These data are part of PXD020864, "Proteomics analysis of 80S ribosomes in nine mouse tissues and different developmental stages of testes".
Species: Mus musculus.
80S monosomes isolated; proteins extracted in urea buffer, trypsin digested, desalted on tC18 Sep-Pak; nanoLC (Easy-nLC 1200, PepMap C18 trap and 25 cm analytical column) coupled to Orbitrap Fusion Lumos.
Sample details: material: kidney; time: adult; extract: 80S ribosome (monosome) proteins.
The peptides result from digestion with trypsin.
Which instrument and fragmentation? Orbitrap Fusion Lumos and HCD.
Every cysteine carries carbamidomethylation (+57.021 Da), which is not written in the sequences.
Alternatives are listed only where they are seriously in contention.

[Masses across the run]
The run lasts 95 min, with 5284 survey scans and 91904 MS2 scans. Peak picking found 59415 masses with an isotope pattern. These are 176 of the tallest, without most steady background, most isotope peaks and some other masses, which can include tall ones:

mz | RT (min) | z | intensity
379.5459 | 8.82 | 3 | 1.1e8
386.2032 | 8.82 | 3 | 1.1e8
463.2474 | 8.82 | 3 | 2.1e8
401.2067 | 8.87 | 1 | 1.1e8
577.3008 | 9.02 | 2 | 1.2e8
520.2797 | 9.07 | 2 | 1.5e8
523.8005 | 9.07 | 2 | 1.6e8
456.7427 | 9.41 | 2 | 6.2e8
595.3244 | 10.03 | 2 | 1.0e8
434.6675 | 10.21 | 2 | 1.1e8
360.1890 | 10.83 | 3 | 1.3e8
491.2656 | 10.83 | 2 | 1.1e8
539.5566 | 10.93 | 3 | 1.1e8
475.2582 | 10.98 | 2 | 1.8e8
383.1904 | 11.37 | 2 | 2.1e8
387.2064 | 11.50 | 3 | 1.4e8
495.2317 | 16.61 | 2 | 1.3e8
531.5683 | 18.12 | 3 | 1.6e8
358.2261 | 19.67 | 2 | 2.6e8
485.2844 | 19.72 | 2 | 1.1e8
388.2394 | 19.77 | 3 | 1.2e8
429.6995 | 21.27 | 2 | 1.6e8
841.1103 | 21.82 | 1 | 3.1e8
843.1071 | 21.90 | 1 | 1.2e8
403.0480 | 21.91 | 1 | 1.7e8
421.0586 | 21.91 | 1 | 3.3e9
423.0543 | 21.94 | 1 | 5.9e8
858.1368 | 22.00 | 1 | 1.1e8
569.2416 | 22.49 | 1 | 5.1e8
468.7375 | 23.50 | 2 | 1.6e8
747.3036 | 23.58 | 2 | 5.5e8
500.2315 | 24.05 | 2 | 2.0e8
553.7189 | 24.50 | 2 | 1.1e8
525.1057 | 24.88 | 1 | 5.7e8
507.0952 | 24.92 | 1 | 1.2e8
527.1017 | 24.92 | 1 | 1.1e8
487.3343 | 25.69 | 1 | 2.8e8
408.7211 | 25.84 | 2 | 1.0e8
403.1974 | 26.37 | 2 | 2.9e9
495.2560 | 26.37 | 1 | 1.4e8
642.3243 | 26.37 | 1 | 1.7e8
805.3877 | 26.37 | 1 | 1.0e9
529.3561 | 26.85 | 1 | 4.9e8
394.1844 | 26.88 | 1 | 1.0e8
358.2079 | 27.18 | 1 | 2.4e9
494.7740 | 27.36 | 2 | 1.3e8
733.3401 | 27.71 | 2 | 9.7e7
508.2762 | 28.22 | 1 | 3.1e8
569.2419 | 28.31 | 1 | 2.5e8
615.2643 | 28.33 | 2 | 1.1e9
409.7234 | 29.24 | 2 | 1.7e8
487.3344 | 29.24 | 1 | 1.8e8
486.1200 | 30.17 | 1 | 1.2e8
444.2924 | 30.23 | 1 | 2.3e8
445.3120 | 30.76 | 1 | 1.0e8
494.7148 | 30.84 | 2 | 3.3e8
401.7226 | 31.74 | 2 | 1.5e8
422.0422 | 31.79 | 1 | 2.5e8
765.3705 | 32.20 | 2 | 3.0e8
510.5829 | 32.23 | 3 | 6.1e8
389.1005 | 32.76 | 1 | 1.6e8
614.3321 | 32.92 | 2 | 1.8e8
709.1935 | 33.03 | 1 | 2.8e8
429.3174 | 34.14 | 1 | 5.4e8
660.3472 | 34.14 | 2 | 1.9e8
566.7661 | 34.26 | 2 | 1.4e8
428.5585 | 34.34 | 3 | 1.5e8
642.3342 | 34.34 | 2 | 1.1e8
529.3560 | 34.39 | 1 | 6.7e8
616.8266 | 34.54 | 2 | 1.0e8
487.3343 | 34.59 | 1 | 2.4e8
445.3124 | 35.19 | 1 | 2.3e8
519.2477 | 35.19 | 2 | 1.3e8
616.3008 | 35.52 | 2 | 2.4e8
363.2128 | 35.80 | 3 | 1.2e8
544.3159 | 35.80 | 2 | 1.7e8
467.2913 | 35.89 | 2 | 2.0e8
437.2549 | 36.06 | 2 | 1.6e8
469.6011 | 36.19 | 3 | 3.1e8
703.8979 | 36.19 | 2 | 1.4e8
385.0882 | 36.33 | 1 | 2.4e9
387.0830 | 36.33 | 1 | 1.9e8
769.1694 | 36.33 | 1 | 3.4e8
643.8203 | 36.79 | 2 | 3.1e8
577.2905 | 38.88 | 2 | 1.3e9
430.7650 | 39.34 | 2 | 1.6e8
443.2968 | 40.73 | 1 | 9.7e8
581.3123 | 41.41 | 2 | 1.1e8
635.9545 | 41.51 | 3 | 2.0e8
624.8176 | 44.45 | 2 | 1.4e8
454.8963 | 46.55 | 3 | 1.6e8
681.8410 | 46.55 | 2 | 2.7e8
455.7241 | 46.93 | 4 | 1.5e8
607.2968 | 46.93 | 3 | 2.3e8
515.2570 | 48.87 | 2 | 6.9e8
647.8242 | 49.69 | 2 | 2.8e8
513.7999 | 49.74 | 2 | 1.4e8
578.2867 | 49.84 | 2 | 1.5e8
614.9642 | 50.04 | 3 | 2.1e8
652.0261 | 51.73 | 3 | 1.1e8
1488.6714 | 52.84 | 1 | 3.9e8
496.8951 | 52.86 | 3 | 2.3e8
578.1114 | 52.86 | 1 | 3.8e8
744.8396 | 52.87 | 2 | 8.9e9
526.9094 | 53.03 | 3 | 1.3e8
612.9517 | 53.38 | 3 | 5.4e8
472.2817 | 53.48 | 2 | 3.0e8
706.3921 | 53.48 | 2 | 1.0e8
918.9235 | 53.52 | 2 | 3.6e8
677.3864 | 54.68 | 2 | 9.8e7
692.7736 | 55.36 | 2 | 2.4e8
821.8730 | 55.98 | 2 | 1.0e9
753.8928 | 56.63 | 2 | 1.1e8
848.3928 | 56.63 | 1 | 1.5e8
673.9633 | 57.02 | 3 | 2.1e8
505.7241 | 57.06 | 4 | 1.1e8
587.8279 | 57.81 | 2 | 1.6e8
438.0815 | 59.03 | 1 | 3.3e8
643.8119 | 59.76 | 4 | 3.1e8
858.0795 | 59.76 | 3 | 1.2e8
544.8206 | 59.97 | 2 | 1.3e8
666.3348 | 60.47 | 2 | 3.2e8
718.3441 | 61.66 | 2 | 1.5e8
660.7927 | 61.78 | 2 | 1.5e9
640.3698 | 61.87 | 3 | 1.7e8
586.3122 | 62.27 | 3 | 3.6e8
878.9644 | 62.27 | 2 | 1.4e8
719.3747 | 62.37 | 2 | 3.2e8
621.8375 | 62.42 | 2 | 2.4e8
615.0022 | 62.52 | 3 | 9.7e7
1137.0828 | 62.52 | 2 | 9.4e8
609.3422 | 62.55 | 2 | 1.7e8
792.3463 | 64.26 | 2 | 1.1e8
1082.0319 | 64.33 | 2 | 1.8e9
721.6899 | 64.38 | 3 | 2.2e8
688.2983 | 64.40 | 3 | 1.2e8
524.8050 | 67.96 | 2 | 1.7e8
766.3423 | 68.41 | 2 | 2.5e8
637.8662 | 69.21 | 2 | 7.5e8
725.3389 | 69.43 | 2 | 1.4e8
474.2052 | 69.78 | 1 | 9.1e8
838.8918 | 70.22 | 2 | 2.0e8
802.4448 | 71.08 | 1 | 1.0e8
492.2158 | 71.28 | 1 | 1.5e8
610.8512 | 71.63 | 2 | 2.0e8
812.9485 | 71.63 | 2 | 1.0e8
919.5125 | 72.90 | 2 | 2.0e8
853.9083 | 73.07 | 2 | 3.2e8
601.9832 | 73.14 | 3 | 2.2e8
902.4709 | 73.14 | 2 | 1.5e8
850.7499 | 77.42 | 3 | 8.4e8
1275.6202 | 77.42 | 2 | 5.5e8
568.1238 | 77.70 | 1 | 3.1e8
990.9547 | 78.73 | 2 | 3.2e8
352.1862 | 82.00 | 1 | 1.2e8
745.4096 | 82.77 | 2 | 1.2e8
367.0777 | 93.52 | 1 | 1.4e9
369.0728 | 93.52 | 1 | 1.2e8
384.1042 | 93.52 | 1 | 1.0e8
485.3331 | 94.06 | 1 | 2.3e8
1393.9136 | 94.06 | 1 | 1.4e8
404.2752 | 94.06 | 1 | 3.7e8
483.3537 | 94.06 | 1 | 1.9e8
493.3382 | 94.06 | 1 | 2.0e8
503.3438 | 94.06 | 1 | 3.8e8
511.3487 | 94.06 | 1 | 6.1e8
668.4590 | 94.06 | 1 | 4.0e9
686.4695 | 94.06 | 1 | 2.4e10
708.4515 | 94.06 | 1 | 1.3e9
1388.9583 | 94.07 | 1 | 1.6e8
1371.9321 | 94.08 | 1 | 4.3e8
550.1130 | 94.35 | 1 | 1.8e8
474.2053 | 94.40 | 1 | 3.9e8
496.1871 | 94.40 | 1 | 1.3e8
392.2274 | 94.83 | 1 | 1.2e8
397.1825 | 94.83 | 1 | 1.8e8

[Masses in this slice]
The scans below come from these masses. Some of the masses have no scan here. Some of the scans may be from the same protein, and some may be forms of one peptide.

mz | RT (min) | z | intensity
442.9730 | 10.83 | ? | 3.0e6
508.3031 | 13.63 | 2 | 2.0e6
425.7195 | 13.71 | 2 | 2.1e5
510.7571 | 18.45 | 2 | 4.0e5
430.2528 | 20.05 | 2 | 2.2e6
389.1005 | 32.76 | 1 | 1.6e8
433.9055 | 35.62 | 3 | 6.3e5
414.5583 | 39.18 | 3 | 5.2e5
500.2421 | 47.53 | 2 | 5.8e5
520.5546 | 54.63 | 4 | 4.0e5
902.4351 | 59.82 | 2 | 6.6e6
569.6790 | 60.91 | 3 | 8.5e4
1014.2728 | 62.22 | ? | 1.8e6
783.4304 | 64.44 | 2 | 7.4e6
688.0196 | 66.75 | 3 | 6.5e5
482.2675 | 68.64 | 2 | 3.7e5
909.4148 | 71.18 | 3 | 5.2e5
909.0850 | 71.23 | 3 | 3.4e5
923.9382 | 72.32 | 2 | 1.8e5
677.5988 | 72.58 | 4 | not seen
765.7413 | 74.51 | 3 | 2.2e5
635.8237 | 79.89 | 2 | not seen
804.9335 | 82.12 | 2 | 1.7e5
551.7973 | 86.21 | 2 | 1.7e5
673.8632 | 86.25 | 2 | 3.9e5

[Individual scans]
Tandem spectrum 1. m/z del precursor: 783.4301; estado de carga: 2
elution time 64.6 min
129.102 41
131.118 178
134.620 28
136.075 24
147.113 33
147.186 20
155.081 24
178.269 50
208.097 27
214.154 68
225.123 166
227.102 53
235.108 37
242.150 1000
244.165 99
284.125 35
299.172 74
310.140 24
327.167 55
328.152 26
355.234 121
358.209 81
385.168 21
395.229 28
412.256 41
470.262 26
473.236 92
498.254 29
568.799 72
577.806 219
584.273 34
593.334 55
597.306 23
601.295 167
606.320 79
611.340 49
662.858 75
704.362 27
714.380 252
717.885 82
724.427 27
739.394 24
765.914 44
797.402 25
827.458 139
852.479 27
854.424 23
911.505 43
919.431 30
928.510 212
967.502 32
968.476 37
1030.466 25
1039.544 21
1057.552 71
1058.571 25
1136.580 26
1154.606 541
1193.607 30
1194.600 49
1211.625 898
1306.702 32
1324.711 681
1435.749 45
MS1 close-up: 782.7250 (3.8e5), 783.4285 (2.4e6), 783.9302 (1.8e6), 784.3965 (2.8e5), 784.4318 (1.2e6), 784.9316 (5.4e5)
Assigned peaks: y1 (147.11), y2 (244.17), y3 (358.21), y4 (473.24), y5 (601.30), y6 (714.38), y7 (827.46), y8 (928.51), y9 (1057.55), y10 (1154.61), y10++ (577.81), y11 (1211.63), y11++ (606.32), y12 (1324.71), y12++ (662.86), b2 (242.15), b3 (355.23), b4 (412.26), b7 (739.39), b8 (852.48), y1-H2O (129.10), y5-NH3 (584.27), y9-H2O (1039.54), y10-H2O++ (568.80), y11-H2O (1193.61), y11-NH3 (1194.60), y11-H2O++ (597.31), y12-H2O (1306.70), y13-NH3 (1435.75), y13-H2O++ (717.89), b2-NH3 (225.12), b4-NH3 (395.23), a2 (214.15), internal-GP (155.08), internal-PE (227.10), internal-GPE (284.13), internal-QLG (299.17), internal-PET-H2O (310.14), internal-PET (328.15), internal-LLQD (470.26)
Interpretation: LQLGPETLLQDNPK [firm]

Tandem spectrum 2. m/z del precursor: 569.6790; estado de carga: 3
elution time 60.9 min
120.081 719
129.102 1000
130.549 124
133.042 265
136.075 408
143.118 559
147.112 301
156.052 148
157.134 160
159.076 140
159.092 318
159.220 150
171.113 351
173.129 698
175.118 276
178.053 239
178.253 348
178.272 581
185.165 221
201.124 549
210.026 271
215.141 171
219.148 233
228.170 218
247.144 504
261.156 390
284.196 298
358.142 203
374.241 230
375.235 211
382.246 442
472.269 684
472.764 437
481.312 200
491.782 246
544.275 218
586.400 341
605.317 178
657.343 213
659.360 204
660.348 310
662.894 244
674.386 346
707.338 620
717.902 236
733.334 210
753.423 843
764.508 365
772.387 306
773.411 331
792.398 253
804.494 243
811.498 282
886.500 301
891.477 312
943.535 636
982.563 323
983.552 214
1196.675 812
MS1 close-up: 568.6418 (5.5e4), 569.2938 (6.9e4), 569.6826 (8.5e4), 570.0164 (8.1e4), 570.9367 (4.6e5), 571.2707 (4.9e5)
Assigned peaks: y1 (147.11), y2 (261.16), y3 (374.24), y5 (586.40), y8 (943.54), y8++ (472.27), y11 (1196.68), y12++ (662.89), y15++ (804.49), b2 (171.11), b3 (284.20), b8 (764.51), y1-H2O (129.10), a2 (143.12), internal-PME (358.14), internal-VKPG (382.25)
Interpretation: VAIVKPGVPMEIVLNK [firm]

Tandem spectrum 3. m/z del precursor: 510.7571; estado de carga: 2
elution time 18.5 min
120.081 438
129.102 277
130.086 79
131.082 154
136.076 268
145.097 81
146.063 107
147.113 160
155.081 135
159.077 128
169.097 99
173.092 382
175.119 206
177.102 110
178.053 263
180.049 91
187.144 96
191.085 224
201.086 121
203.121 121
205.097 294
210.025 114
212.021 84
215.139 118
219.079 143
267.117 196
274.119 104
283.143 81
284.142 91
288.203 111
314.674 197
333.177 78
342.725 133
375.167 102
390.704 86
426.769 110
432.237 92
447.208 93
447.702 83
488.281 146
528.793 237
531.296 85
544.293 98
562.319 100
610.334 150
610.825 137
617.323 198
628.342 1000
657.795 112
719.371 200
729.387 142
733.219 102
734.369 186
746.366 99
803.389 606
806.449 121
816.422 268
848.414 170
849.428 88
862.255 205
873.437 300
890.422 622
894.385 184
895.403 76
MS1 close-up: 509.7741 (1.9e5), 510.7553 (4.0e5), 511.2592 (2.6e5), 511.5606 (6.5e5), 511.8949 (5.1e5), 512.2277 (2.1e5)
Assigned peaks: y1 (175.12), y5 (628.34), y5++ (314.67), y6 (729.39), y7 (816.42), y8 (873.44), b2 (205.10), y5-H2O (610.33), b3-H2O (274.12), b4-H2O (375.17), a2 (177.10), immonium F (120.08)
Interpretation: FGSTPVQER [firm]
Apparently also in the isolation window: MSGEEAEIR/2 at m/z 511.23, with b2 (219.08), y2 (288.20), y4 (488.28), y5 (617.32), y6 (746.37), y7 (803.39), y8 (890.42)

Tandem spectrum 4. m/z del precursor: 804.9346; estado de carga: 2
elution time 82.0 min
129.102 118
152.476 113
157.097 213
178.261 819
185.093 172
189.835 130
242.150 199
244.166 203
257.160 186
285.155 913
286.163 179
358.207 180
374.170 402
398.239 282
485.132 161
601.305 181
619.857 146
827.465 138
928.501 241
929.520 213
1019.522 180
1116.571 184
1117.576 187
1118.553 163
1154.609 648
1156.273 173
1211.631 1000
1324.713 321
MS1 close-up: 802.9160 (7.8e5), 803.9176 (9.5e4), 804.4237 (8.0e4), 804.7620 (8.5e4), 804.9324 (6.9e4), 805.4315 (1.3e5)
Against scan 1, the neutral mass is about 43.01 Da heavier. Recurring here: scan 1's y2, y3, y5, y7, y8, y10, y11 and y12. Moved by the same mass: that scan's b2 to 285.16, b3 to 398.24.
Assigned peaks: y2 (244.17), y3 (358.21), y5 (601.31), y7 (827.47), y8 (928.50), y10 (1154.61), y11 (1211.63), y12 (1324.71), b1 (157.10), b2 (285.16), b3 (398.24), a1 (129.10), a2 (257.16), internal-QL (242.15)
Interpretation: [Carbamyl]-LQLGPETLLQDNPK [good]

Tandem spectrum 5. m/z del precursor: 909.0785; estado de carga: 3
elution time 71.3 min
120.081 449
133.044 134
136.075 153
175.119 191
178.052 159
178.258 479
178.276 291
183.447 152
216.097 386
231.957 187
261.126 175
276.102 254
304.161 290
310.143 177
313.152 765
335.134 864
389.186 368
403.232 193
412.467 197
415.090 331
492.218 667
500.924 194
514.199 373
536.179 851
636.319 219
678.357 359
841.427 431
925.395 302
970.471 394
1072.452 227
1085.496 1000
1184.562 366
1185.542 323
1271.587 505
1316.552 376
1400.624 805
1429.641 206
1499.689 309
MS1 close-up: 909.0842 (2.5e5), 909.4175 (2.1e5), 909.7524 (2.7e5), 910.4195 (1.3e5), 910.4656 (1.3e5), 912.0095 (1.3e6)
Assigned peaks: y1 (175.12), y2 (304.16), y3 (403.23), y5 (678.36), y6 (841.43), y7 (970.47), y8 (1085.50), y9 (1184.56), y10 (1271.59), y11 (1400.62), y12 (1499.69), b2 (216.10), b9 (925.40), immonium F (120.08), immonium Y (136.08)
Interpretation: SQTQGPPDNPGFVESVDEYQFVER [firm]

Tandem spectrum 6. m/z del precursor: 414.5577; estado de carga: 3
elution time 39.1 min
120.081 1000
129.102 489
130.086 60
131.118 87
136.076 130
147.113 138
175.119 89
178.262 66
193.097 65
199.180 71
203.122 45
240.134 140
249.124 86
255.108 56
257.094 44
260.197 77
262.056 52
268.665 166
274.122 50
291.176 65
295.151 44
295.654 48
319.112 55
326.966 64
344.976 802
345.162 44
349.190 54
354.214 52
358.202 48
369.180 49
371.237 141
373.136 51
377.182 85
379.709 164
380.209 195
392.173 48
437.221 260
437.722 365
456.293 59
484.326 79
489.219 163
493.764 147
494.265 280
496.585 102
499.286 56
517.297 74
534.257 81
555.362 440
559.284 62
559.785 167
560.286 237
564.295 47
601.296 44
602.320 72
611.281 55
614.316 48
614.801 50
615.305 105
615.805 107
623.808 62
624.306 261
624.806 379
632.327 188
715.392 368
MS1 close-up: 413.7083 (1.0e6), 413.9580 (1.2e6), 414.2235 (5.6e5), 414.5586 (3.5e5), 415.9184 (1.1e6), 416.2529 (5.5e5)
Assigned peaks: y1 (147.11), y2 (260.20), y4 (517.30), y5 (632.33), y9++ (564.30), y1-H2O (129.10), y1-NH3 (130.09), y4-H2O (499.29), y5-H2O (614.32), y5-NH3 (615.31), internal-DEQ (373.14), immonium F (120.08), immonium Y (136.08)
Interpretation: IKGYFDEQLK as its M+1 isotope [good]

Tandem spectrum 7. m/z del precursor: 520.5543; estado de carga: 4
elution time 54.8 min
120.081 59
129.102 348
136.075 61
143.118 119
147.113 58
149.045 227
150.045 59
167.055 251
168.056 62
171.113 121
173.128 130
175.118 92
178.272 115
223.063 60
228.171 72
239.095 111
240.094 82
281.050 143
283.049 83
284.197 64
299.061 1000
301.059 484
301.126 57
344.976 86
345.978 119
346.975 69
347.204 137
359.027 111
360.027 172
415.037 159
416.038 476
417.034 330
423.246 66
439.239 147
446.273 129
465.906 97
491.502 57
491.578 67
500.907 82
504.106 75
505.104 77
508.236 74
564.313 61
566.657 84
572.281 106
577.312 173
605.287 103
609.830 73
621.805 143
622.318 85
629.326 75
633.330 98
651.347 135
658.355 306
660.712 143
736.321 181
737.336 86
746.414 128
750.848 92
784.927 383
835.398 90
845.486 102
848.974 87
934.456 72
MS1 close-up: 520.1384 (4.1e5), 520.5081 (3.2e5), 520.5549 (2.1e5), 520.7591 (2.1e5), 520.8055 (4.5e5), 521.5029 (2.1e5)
Against scan 2, the neutral mass is about 372.17 Da heavier. Recurring here: scan 2's b2 and b3. Shifted by that mass, divided by the ion's charge: that scan's y2 to 633.33 (y5 here), y3 to 746.41 (y6 here), y8++ to 658.36 (y11++ here), y12++ to 848.97 (y15++ here).
Assigned peaks: y1 (175.12), y5 (633.33), y6 (746.41), y7 (845.49), y7++ (423.25), y10++ (609.83), y11++ (658.36), y11+++ (439.24), y14++ (784.93), y15++ (848.97), y18+++ (660.71), b2 (171.11), b3 (284.20), a2 (143.12)
Interpretation: VAIVKPGVPMEIVLNKESR [firm]
Apparently also in the isolation window: DRFWMVVKEDGHMVTAR/4 at m/z 520.01, with y3 (347.20), y4 (446.27), y5 (577.31), b5 (736.32), b7 (934.46)

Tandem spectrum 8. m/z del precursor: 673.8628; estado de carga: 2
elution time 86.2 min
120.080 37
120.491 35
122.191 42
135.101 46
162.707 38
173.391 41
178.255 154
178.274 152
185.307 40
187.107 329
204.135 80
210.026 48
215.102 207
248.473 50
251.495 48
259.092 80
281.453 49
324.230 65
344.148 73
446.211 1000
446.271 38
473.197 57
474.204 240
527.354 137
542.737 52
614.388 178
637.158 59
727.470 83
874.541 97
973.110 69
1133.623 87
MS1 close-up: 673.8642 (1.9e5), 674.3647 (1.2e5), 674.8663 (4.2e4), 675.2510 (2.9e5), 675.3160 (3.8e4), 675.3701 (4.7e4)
Assigned peaks: y2 (204.14), y5 (527.35), y6 (614.39), y7 (727.47), y8 (874.54), b2 (215.10), b3 (344.15), b4 (473.20), a2 (187.11), internal-PLL (324.23), immonium F (120.08)
Interpretation: DVEEFLSPLLGK [firm]

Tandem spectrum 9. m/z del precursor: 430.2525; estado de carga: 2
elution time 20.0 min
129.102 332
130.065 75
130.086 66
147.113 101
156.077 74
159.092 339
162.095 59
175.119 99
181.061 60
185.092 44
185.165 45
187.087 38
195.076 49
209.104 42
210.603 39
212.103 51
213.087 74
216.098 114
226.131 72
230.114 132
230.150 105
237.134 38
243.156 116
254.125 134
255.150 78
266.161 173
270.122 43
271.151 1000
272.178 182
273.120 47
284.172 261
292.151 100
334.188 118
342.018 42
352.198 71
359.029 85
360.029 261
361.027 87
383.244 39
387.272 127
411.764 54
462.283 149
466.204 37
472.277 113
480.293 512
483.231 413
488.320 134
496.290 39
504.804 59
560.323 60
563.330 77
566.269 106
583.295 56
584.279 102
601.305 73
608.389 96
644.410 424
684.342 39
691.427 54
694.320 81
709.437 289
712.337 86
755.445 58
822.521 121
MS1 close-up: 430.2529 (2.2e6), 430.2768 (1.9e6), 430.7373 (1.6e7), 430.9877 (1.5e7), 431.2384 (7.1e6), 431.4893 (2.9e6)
Assigned peaks: y1 (175.12), y3 (387.27), y4 (488.32), y6 (644.41), b2 (216.10), b3 (273.12), y7-NH3 (755.45)
Interpretation: SQGVTVLR [good]
Apparently also in the isolation window: RNPDTQWITKPVHK/4 at m/z 430.74, with y1 (147.11), b2 (271.15), y2 (284.17), y4 (480.29), b4 (483.23), b5 (584.28), y5 (608.39), y6 (709.44), b6 (712.34), y7 (822.52)

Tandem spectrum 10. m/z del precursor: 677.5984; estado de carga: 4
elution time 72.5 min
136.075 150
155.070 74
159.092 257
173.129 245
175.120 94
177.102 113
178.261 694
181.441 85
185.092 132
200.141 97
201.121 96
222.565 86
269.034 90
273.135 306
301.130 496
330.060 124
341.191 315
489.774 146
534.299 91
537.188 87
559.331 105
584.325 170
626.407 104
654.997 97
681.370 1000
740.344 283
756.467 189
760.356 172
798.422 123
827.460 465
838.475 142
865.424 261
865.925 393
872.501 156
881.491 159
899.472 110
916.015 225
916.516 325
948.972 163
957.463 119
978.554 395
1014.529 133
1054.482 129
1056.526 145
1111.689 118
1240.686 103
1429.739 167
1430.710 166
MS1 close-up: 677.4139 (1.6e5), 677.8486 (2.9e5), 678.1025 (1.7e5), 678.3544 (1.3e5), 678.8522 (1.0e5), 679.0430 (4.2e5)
Assigned peaks: y1 (175.12), y4 (584.33), y5 (681.37), y5++ (341.19), y7 (881.49), y8 (978.55), y8++ (489.77), y14++ (827.46), b2 (301.13), b7 (740.34), b9 (1054.48), b13++ (760.36), b15++ (865.42), b17++ (957.46), b17-NH3++ (948.97), a2 (273.14), internal-PS (185.09), immonium Y (136.08), immonium W (159.09), b15++ isotope (865.93)
Interpretation: HYPTPSGWQPPRDPLPSLPYFVR [good]

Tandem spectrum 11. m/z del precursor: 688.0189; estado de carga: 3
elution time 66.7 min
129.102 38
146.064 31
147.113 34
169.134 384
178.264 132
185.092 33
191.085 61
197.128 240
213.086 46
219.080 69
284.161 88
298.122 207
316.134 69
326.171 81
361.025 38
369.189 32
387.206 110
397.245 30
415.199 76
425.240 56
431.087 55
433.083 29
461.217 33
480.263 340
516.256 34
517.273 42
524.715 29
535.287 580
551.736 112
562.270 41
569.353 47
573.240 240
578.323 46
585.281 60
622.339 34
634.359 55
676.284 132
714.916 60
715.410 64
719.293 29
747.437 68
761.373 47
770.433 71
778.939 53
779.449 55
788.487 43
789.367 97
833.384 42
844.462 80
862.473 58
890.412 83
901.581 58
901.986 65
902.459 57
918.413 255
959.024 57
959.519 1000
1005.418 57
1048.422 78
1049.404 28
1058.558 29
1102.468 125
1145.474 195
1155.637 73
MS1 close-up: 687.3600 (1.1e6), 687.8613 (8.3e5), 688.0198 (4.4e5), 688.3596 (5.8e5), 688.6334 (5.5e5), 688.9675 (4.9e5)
Assigned peaks: none
Interpretation: unassigned
Seems to contain ions of: MSPVPDLVPGSFK/2 at m/z 687.36, with y1 (147.11), b2 (219.08), b3 (316.13), b4 (415.20), y5 (535.29), y6 (634.36), y7 (747.44), y8 (862.47), y9 (959.52), y11 (1155.64)

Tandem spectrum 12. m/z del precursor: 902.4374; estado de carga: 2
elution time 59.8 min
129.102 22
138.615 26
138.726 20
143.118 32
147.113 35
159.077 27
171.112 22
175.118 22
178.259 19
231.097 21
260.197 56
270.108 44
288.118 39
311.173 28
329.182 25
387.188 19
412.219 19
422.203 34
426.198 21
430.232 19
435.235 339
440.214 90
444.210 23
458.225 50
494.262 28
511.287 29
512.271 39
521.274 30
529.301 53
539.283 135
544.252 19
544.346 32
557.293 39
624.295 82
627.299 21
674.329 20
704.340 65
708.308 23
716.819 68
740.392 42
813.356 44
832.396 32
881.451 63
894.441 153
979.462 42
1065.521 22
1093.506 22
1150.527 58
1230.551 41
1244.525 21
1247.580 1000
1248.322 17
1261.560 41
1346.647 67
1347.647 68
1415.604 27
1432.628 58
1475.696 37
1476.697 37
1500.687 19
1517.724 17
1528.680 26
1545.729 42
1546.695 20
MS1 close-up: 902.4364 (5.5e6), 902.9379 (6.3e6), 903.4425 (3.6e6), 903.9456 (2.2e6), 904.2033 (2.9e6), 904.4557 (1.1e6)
Assigned peaks: y1 (175.12), y3 (435.24), y6 (704.34), y7 (832.40), y8 (979.46), y9 (1093.51), y10 (1150.53), y11 (1247.58), y11++ (624.30), y12 (1346.65), y13 (1475.70), b2 (171.11), b4 (329.18), b5 (458.23), b6 (557.29), y11-NH3 (1230.55), b4-H2O (311.17), b5-H2O (440.21), b6-H2O (539.28), a2 (143.12), a5 (430.23), a6 (529.30), internal-GT (159.08), internal-TE (231.10), internal-GPD (270.11), internal-GTE (288.12), internal-GTEV (387.19), internal-PGNFQ (544.25), y12 isotope (1347.65), y13 isotope (1476.70)
Interpretation: GLGTEVPGNFQGPDPYR [firm]

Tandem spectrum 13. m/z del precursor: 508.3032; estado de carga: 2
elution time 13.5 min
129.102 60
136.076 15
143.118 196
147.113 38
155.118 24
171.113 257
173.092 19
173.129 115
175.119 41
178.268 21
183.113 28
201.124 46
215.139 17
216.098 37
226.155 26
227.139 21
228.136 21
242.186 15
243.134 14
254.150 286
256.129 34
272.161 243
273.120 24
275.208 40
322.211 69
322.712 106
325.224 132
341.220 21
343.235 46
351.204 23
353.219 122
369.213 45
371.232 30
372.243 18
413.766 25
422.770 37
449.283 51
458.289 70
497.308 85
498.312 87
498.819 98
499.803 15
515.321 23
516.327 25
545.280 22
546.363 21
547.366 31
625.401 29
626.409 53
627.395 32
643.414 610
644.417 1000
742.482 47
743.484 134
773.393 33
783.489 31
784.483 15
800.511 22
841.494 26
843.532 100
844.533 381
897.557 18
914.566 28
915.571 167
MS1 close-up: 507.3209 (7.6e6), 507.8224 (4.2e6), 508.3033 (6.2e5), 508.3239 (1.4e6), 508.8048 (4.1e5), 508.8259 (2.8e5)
Against scan 9, the neutral mass is about 156.10 Da heavier. Shared peaks include that scan's b2, b3 and y1. Moved by the same mass: that scan's y4 to 644.42 (y5 here), y6 to 800.51 (y7 here).
Assigned peaks: y1 (175.12), y5 (644.42), y5++ (322.71), y6 (743.48), y6++ (372.24), y7 (800.51), b2 (216.10), b3 (273.12), b8 (841.49), y5-H2O (626.41), y5-NH3 (627.40), y7-NH3 (783.49)
Interpretation: SQGVTVLRR [good]
Apparently also in the isolation window: VATVPGTLKK/2 at m/z 507.32, with y1 (147.11), b2 (171.11), b3 (272.16), y2 (275.21), y5 (546.36), y6 (643.41), y7 (742.48), y8 (843.53), y9 (914.57)

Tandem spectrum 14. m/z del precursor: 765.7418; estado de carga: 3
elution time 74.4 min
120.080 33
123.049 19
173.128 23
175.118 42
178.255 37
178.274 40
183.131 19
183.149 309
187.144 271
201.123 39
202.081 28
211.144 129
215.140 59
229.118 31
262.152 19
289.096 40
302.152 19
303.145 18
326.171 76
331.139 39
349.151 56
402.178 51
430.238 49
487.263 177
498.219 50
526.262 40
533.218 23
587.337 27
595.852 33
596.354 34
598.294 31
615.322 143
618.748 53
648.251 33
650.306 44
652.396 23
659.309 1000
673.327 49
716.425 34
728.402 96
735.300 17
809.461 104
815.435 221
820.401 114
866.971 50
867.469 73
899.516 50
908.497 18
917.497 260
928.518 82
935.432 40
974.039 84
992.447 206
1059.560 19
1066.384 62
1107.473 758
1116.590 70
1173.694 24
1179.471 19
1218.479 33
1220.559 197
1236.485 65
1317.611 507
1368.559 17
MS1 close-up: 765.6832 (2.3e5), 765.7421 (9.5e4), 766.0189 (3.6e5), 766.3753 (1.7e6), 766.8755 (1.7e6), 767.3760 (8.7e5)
Assigned peaks: y1 (175.12), y2 (262.15), y11++ (595.85), y12++ (652.40), y13++ (716.43), y15++ (809.46), y16++ (866.97), y17++ (917.50), y18++ (974.04), b2 (202.08), b3 (349.15), b9 (992.45), b15++ (820.40), y11-NH3 (1173.69), y11-NH3++ (587.34), y17-H2O++ (908.50), b3-H2O (331.14), immonium F (120.08), y11++ isotope (596.35), y16++ isotope (867.47)
Interpretation: [Carbamyl]-ASFITDGEQLPSPRPAPLLSR [tentative]

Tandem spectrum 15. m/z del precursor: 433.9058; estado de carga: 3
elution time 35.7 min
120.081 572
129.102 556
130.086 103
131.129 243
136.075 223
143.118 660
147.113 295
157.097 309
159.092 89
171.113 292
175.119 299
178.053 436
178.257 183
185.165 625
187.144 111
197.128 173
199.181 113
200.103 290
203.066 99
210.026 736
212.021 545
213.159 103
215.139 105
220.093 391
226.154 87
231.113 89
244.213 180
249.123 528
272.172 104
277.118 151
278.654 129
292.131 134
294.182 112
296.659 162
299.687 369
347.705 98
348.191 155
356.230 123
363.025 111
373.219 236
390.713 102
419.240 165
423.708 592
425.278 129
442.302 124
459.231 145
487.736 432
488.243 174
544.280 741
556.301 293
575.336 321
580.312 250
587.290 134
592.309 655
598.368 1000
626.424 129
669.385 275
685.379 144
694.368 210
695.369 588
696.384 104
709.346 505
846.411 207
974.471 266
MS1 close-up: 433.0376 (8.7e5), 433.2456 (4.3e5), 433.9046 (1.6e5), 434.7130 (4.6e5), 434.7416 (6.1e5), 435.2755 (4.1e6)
Assigned peaks: y1 (175.12), y4 (580.31), y5 (709.35), y6 (846.41), y6++ (423.71), y7++ (459.23), y8 (974.47), y8++ (487.74), y9++ (544.28), b2 (213.16), y10-NH3++ (592.31), a2 (185.17), immonium Y (136.08)
Interpretation: VILGAHEEYIR [firm]

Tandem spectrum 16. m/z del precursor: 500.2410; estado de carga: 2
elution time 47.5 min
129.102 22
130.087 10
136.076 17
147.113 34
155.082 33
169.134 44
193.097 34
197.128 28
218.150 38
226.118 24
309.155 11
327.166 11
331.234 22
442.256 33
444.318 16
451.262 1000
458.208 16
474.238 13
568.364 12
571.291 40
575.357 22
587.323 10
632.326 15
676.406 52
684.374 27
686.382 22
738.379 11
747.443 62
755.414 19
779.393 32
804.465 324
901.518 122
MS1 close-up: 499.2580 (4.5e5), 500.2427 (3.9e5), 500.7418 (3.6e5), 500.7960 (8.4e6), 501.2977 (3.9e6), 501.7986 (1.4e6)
Assigned peaks: y1 (147.11), y5 (632.33), y6 (779.39), y1-H2O (129.10), y1-NH3 (130.09), a2 (193.10), immonium Y (136.08)
Interpretation: GYFDEQLK [good]
Apparently also in the isolation window: VPGATMLLAK/2 at m/z 500.80, with b2 (197.13), y2 (218.15), y3 (331.23), y4 (444.32), y5 (575.36), y6 (676.41), y7 (747.44), y8 (804.47), y9 (901.52)

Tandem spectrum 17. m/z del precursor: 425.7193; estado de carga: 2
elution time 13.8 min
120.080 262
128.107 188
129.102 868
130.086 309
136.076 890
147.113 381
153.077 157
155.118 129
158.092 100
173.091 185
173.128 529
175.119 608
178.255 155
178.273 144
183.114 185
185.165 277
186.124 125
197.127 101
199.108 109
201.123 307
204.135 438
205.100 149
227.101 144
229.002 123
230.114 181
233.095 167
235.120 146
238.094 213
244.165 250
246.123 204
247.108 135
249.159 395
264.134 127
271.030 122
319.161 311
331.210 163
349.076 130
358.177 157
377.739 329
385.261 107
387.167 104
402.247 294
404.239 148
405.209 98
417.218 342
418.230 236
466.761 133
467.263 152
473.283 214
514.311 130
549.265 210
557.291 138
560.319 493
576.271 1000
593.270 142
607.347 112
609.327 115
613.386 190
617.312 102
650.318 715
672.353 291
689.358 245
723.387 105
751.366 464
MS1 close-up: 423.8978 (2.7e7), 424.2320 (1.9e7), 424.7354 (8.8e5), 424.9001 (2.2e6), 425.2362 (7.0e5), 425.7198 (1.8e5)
Assigned peaks: y1 (147.11), y2 (204.14), y3 (319.16), y4 (418.23), y5 (549.27), y6 (650.32), y7 (751.37), b2 (201.12), y1-H2O (129.10), y1-NH3 (130.09), y2-H2O (186.12), b2-H2O (183.11), a2 (173.13)
Interpretation: VTTMVDGK [firm]

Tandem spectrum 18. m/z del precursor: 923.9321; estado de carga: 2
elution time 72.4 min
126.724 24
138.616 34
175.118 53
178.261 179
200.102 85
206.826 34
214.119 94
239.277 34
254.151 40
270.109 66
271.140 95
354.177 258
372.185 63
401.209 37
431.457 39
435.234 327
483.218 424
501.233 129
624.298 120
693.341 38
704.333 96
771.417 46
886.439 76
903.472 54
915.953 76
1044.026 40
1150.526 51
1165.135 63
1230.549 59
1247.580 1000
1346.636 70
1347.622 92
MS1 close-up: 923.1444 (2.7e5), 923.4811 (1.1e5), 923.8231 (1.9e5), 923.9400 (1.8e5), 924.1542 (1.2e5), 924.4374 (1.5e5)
Against scan 12, this peptide measures about 42.99 Da heavier. The peaks in common include scan 12's y1, y3, y6, y10, y11, y11++ and y12.
Assigned peaks: y1 (175.12), y3 (435.23), y6 (704.33), y10 (1150.53), y11 (1247.58), y11++ (624.30), y12 (1346.64), b2 (214.12), b3 (271.14), b4 (372.19), b5 (501.23), y11-NH3 (1230.55), b4-H2O (354.18), b5-H2O (483.22), internal-VPG (254.15), internal-GPD (270.11)
Interpretation: [Carbamyl]-GLGTEVPGNFQGPDPYR [good]

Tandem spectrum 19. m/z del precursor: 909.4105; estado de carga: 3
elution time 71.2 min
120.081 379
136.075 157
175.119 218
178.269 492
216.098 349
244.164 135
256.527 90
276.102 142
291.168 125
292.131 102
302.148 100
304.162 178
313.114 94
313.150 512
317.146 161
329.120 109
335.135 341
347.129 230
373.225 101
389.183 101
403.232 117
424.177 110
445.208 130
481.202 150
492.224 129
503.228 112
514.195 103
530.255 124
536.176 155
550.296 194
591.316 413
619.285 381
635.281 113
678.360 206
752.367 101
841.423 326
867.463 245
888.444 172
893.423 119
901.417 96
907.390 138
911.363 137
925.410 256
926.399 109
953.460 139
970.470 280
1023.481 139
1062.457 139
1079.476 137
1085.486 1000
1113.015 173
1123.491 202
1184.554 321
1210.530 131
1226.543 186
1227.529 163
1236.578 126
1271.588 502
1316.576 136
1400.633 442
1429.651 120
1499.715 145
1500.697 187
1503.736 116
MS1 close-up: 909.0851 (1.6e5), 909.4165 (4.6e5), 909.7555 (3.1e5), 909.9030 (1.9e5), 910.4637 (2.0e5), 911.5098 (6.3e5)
Assigned peaks: none
Interpretation: unknown

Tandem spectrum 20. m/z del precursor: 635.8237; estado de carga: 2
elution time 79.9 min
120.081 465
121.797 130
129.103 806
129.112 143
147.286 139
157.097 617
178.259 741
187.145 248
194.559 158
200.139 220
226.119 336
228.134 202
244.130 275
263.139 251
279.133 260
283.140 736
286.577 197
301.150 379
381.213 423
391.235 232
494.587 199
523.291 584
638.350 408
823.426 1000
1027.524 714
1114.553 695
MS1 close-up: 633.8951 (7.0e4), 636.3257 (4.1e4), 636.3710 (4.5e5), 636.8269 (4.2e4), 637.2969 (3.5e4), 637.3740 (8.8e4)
Assigned peaks: y3 (381.21), y6 (638.35), y8 (823.43), y10 (1027.52), y11 (1114.55), b1 (157.10), b2 (244.13), b3 (301.15), b2-H2O (226.12), b3-H2O (283.14), a1 (129.10), immonium F (120.08)
Interpretation: [Carbamyl]-LSGFGQSGIFSK [good]

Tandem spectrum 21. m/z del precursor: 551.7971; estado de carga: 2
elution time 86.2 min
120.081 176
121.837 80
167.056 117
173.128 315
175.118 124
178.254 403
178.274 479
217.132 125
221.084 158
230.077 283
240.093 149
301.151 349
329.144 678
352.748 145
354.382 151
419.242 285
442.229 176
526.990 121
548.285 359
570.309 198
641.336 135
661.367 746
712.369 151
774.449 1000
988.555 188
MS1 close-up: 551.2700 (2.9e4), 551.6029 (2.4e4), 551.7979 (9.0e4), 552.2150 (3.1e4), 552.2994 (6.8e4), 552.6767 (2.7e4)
Assigned peaks: y1 (175.12), y3 (419.24), y4 (548.29), y5 (661.37), y6 (774.45), y8 (988.56), b2 (230.08), b3 (329.14), b4 (442.23), a3 (301.15), immonium F (120.08)
Interpretation: [Carbamyl]-ADVLLEPFR [good]

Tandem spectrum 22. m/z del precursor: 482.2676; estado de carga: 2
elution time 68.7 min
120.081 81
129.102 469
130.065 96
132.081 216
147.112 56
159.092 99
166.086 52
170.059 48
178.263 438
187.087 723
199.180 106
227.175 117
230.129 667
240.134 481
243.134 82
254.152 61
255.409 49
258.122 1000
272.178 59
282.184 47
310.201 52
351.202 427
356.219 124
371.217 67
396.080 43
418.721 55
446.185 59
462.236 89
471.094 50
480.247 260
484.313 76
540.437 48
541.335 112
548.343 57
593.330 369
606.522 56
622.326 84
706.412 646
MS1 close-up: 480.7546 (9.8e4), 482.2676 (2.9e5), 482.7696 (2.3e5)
Assigned peaks: y1 (166.09), y3 (351.20), y4 (480.25), y5 (593.33), y6 (706.41), b2 (258.12), b6++ (371.22), y4-H2O (462.24), a2 (230.13), internal-LL-CO (199.18), internal-LL (227.18), internal-LE (243.13), internal-LLE (356.22), internal-LLEK (484.31), immonium F (120.08), immonium W (159.09)
Interpretation: AWLLEKGF [firm]

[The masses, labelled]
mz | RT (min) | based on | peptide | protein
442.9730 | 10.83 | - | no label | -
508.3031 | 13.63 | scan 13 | SQGVTVLRR | Amacr
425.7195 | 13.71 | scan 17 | VTTMVDGK | Trim56
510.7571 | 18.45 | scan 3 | FGSTPVQER | Vnn1
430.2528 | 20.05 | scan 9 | SQGVTVLR | Amacr
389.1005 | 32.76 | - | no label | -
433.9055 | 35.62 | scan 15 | VILGAHEEYIR | Plg
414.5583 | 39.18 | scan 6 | IKGYFDEQLK as its M+1 isotope | Mrpl49
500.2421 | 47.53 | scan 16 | GYFDEQLK | Mrpl49
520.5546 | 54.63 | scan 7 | VAIVKPGVPMEIVLNKESR | Hyou1
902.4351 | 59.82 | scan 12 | GLGTEVPGNFQGPDPYR | Tmem205
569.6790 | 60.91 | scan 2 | VAIVKPGVPMEIVLNK | Hyou1
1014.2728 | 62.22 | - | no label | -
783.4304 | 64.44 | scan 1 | LQLGPETLLQDNPK | Amacr
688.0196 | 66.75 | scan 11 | no label | -
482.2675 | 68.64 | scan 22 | AWLLEKGF | Mrpl49
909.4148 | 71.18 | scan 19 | no label | -
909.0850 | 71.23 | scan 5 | SQTQGPPDNPGFVESVDEYQFVER | Mrpl49
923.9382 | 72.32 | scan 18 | [Carbamyl]-GLGTEVPGNFQGPDPYR | Tmem205
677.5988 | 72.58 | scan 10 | HYPTPSGWQPPRDPLPSLPYFVR | Mrpl49
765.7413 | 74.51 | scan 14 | [Carbamyl]-ASFITDGEQLPSPRPAPLLSR (uncertain) | Amacr, if the peptide is right
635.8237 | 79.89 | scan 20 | [Carbamyl]-LSGFGQSGIFSK | Amacr
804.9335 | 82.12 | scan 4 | [Carbamyl]-LQLGPETLLQDNPK | Amacr
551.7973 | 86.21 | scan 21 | [Carbamyl]-ADVLLEPFR | Amacr
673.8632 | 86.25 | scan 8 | DVEEFLSPLLGK | Mrpl49

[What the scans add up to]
- Scans 1, 4, 9, 13, 20 and 21: 5 peptides of Alpha-methylacyl-CoA racemase (Amacr, O09174). These scans cover residues 59-67, 72-80, 87-100 and 106-117 of its 381 residues. Scan 14 may belong here too.
- Scans 2 and 7: 2 peptides of Hypoxia up-regulated protein 1 (Hyou1, Q9JKR6). These scans cover residues 47-65 of its 999 residues.
- Scans 5, 6, 8, 10, 16 and 22: 6 peptides of Large ribosomal subunit protein mL49 (Mrpl49, Q9CQ40). These scans cover residues 27-50, 65-87, 123-134 and 149-166 of its 166 residues.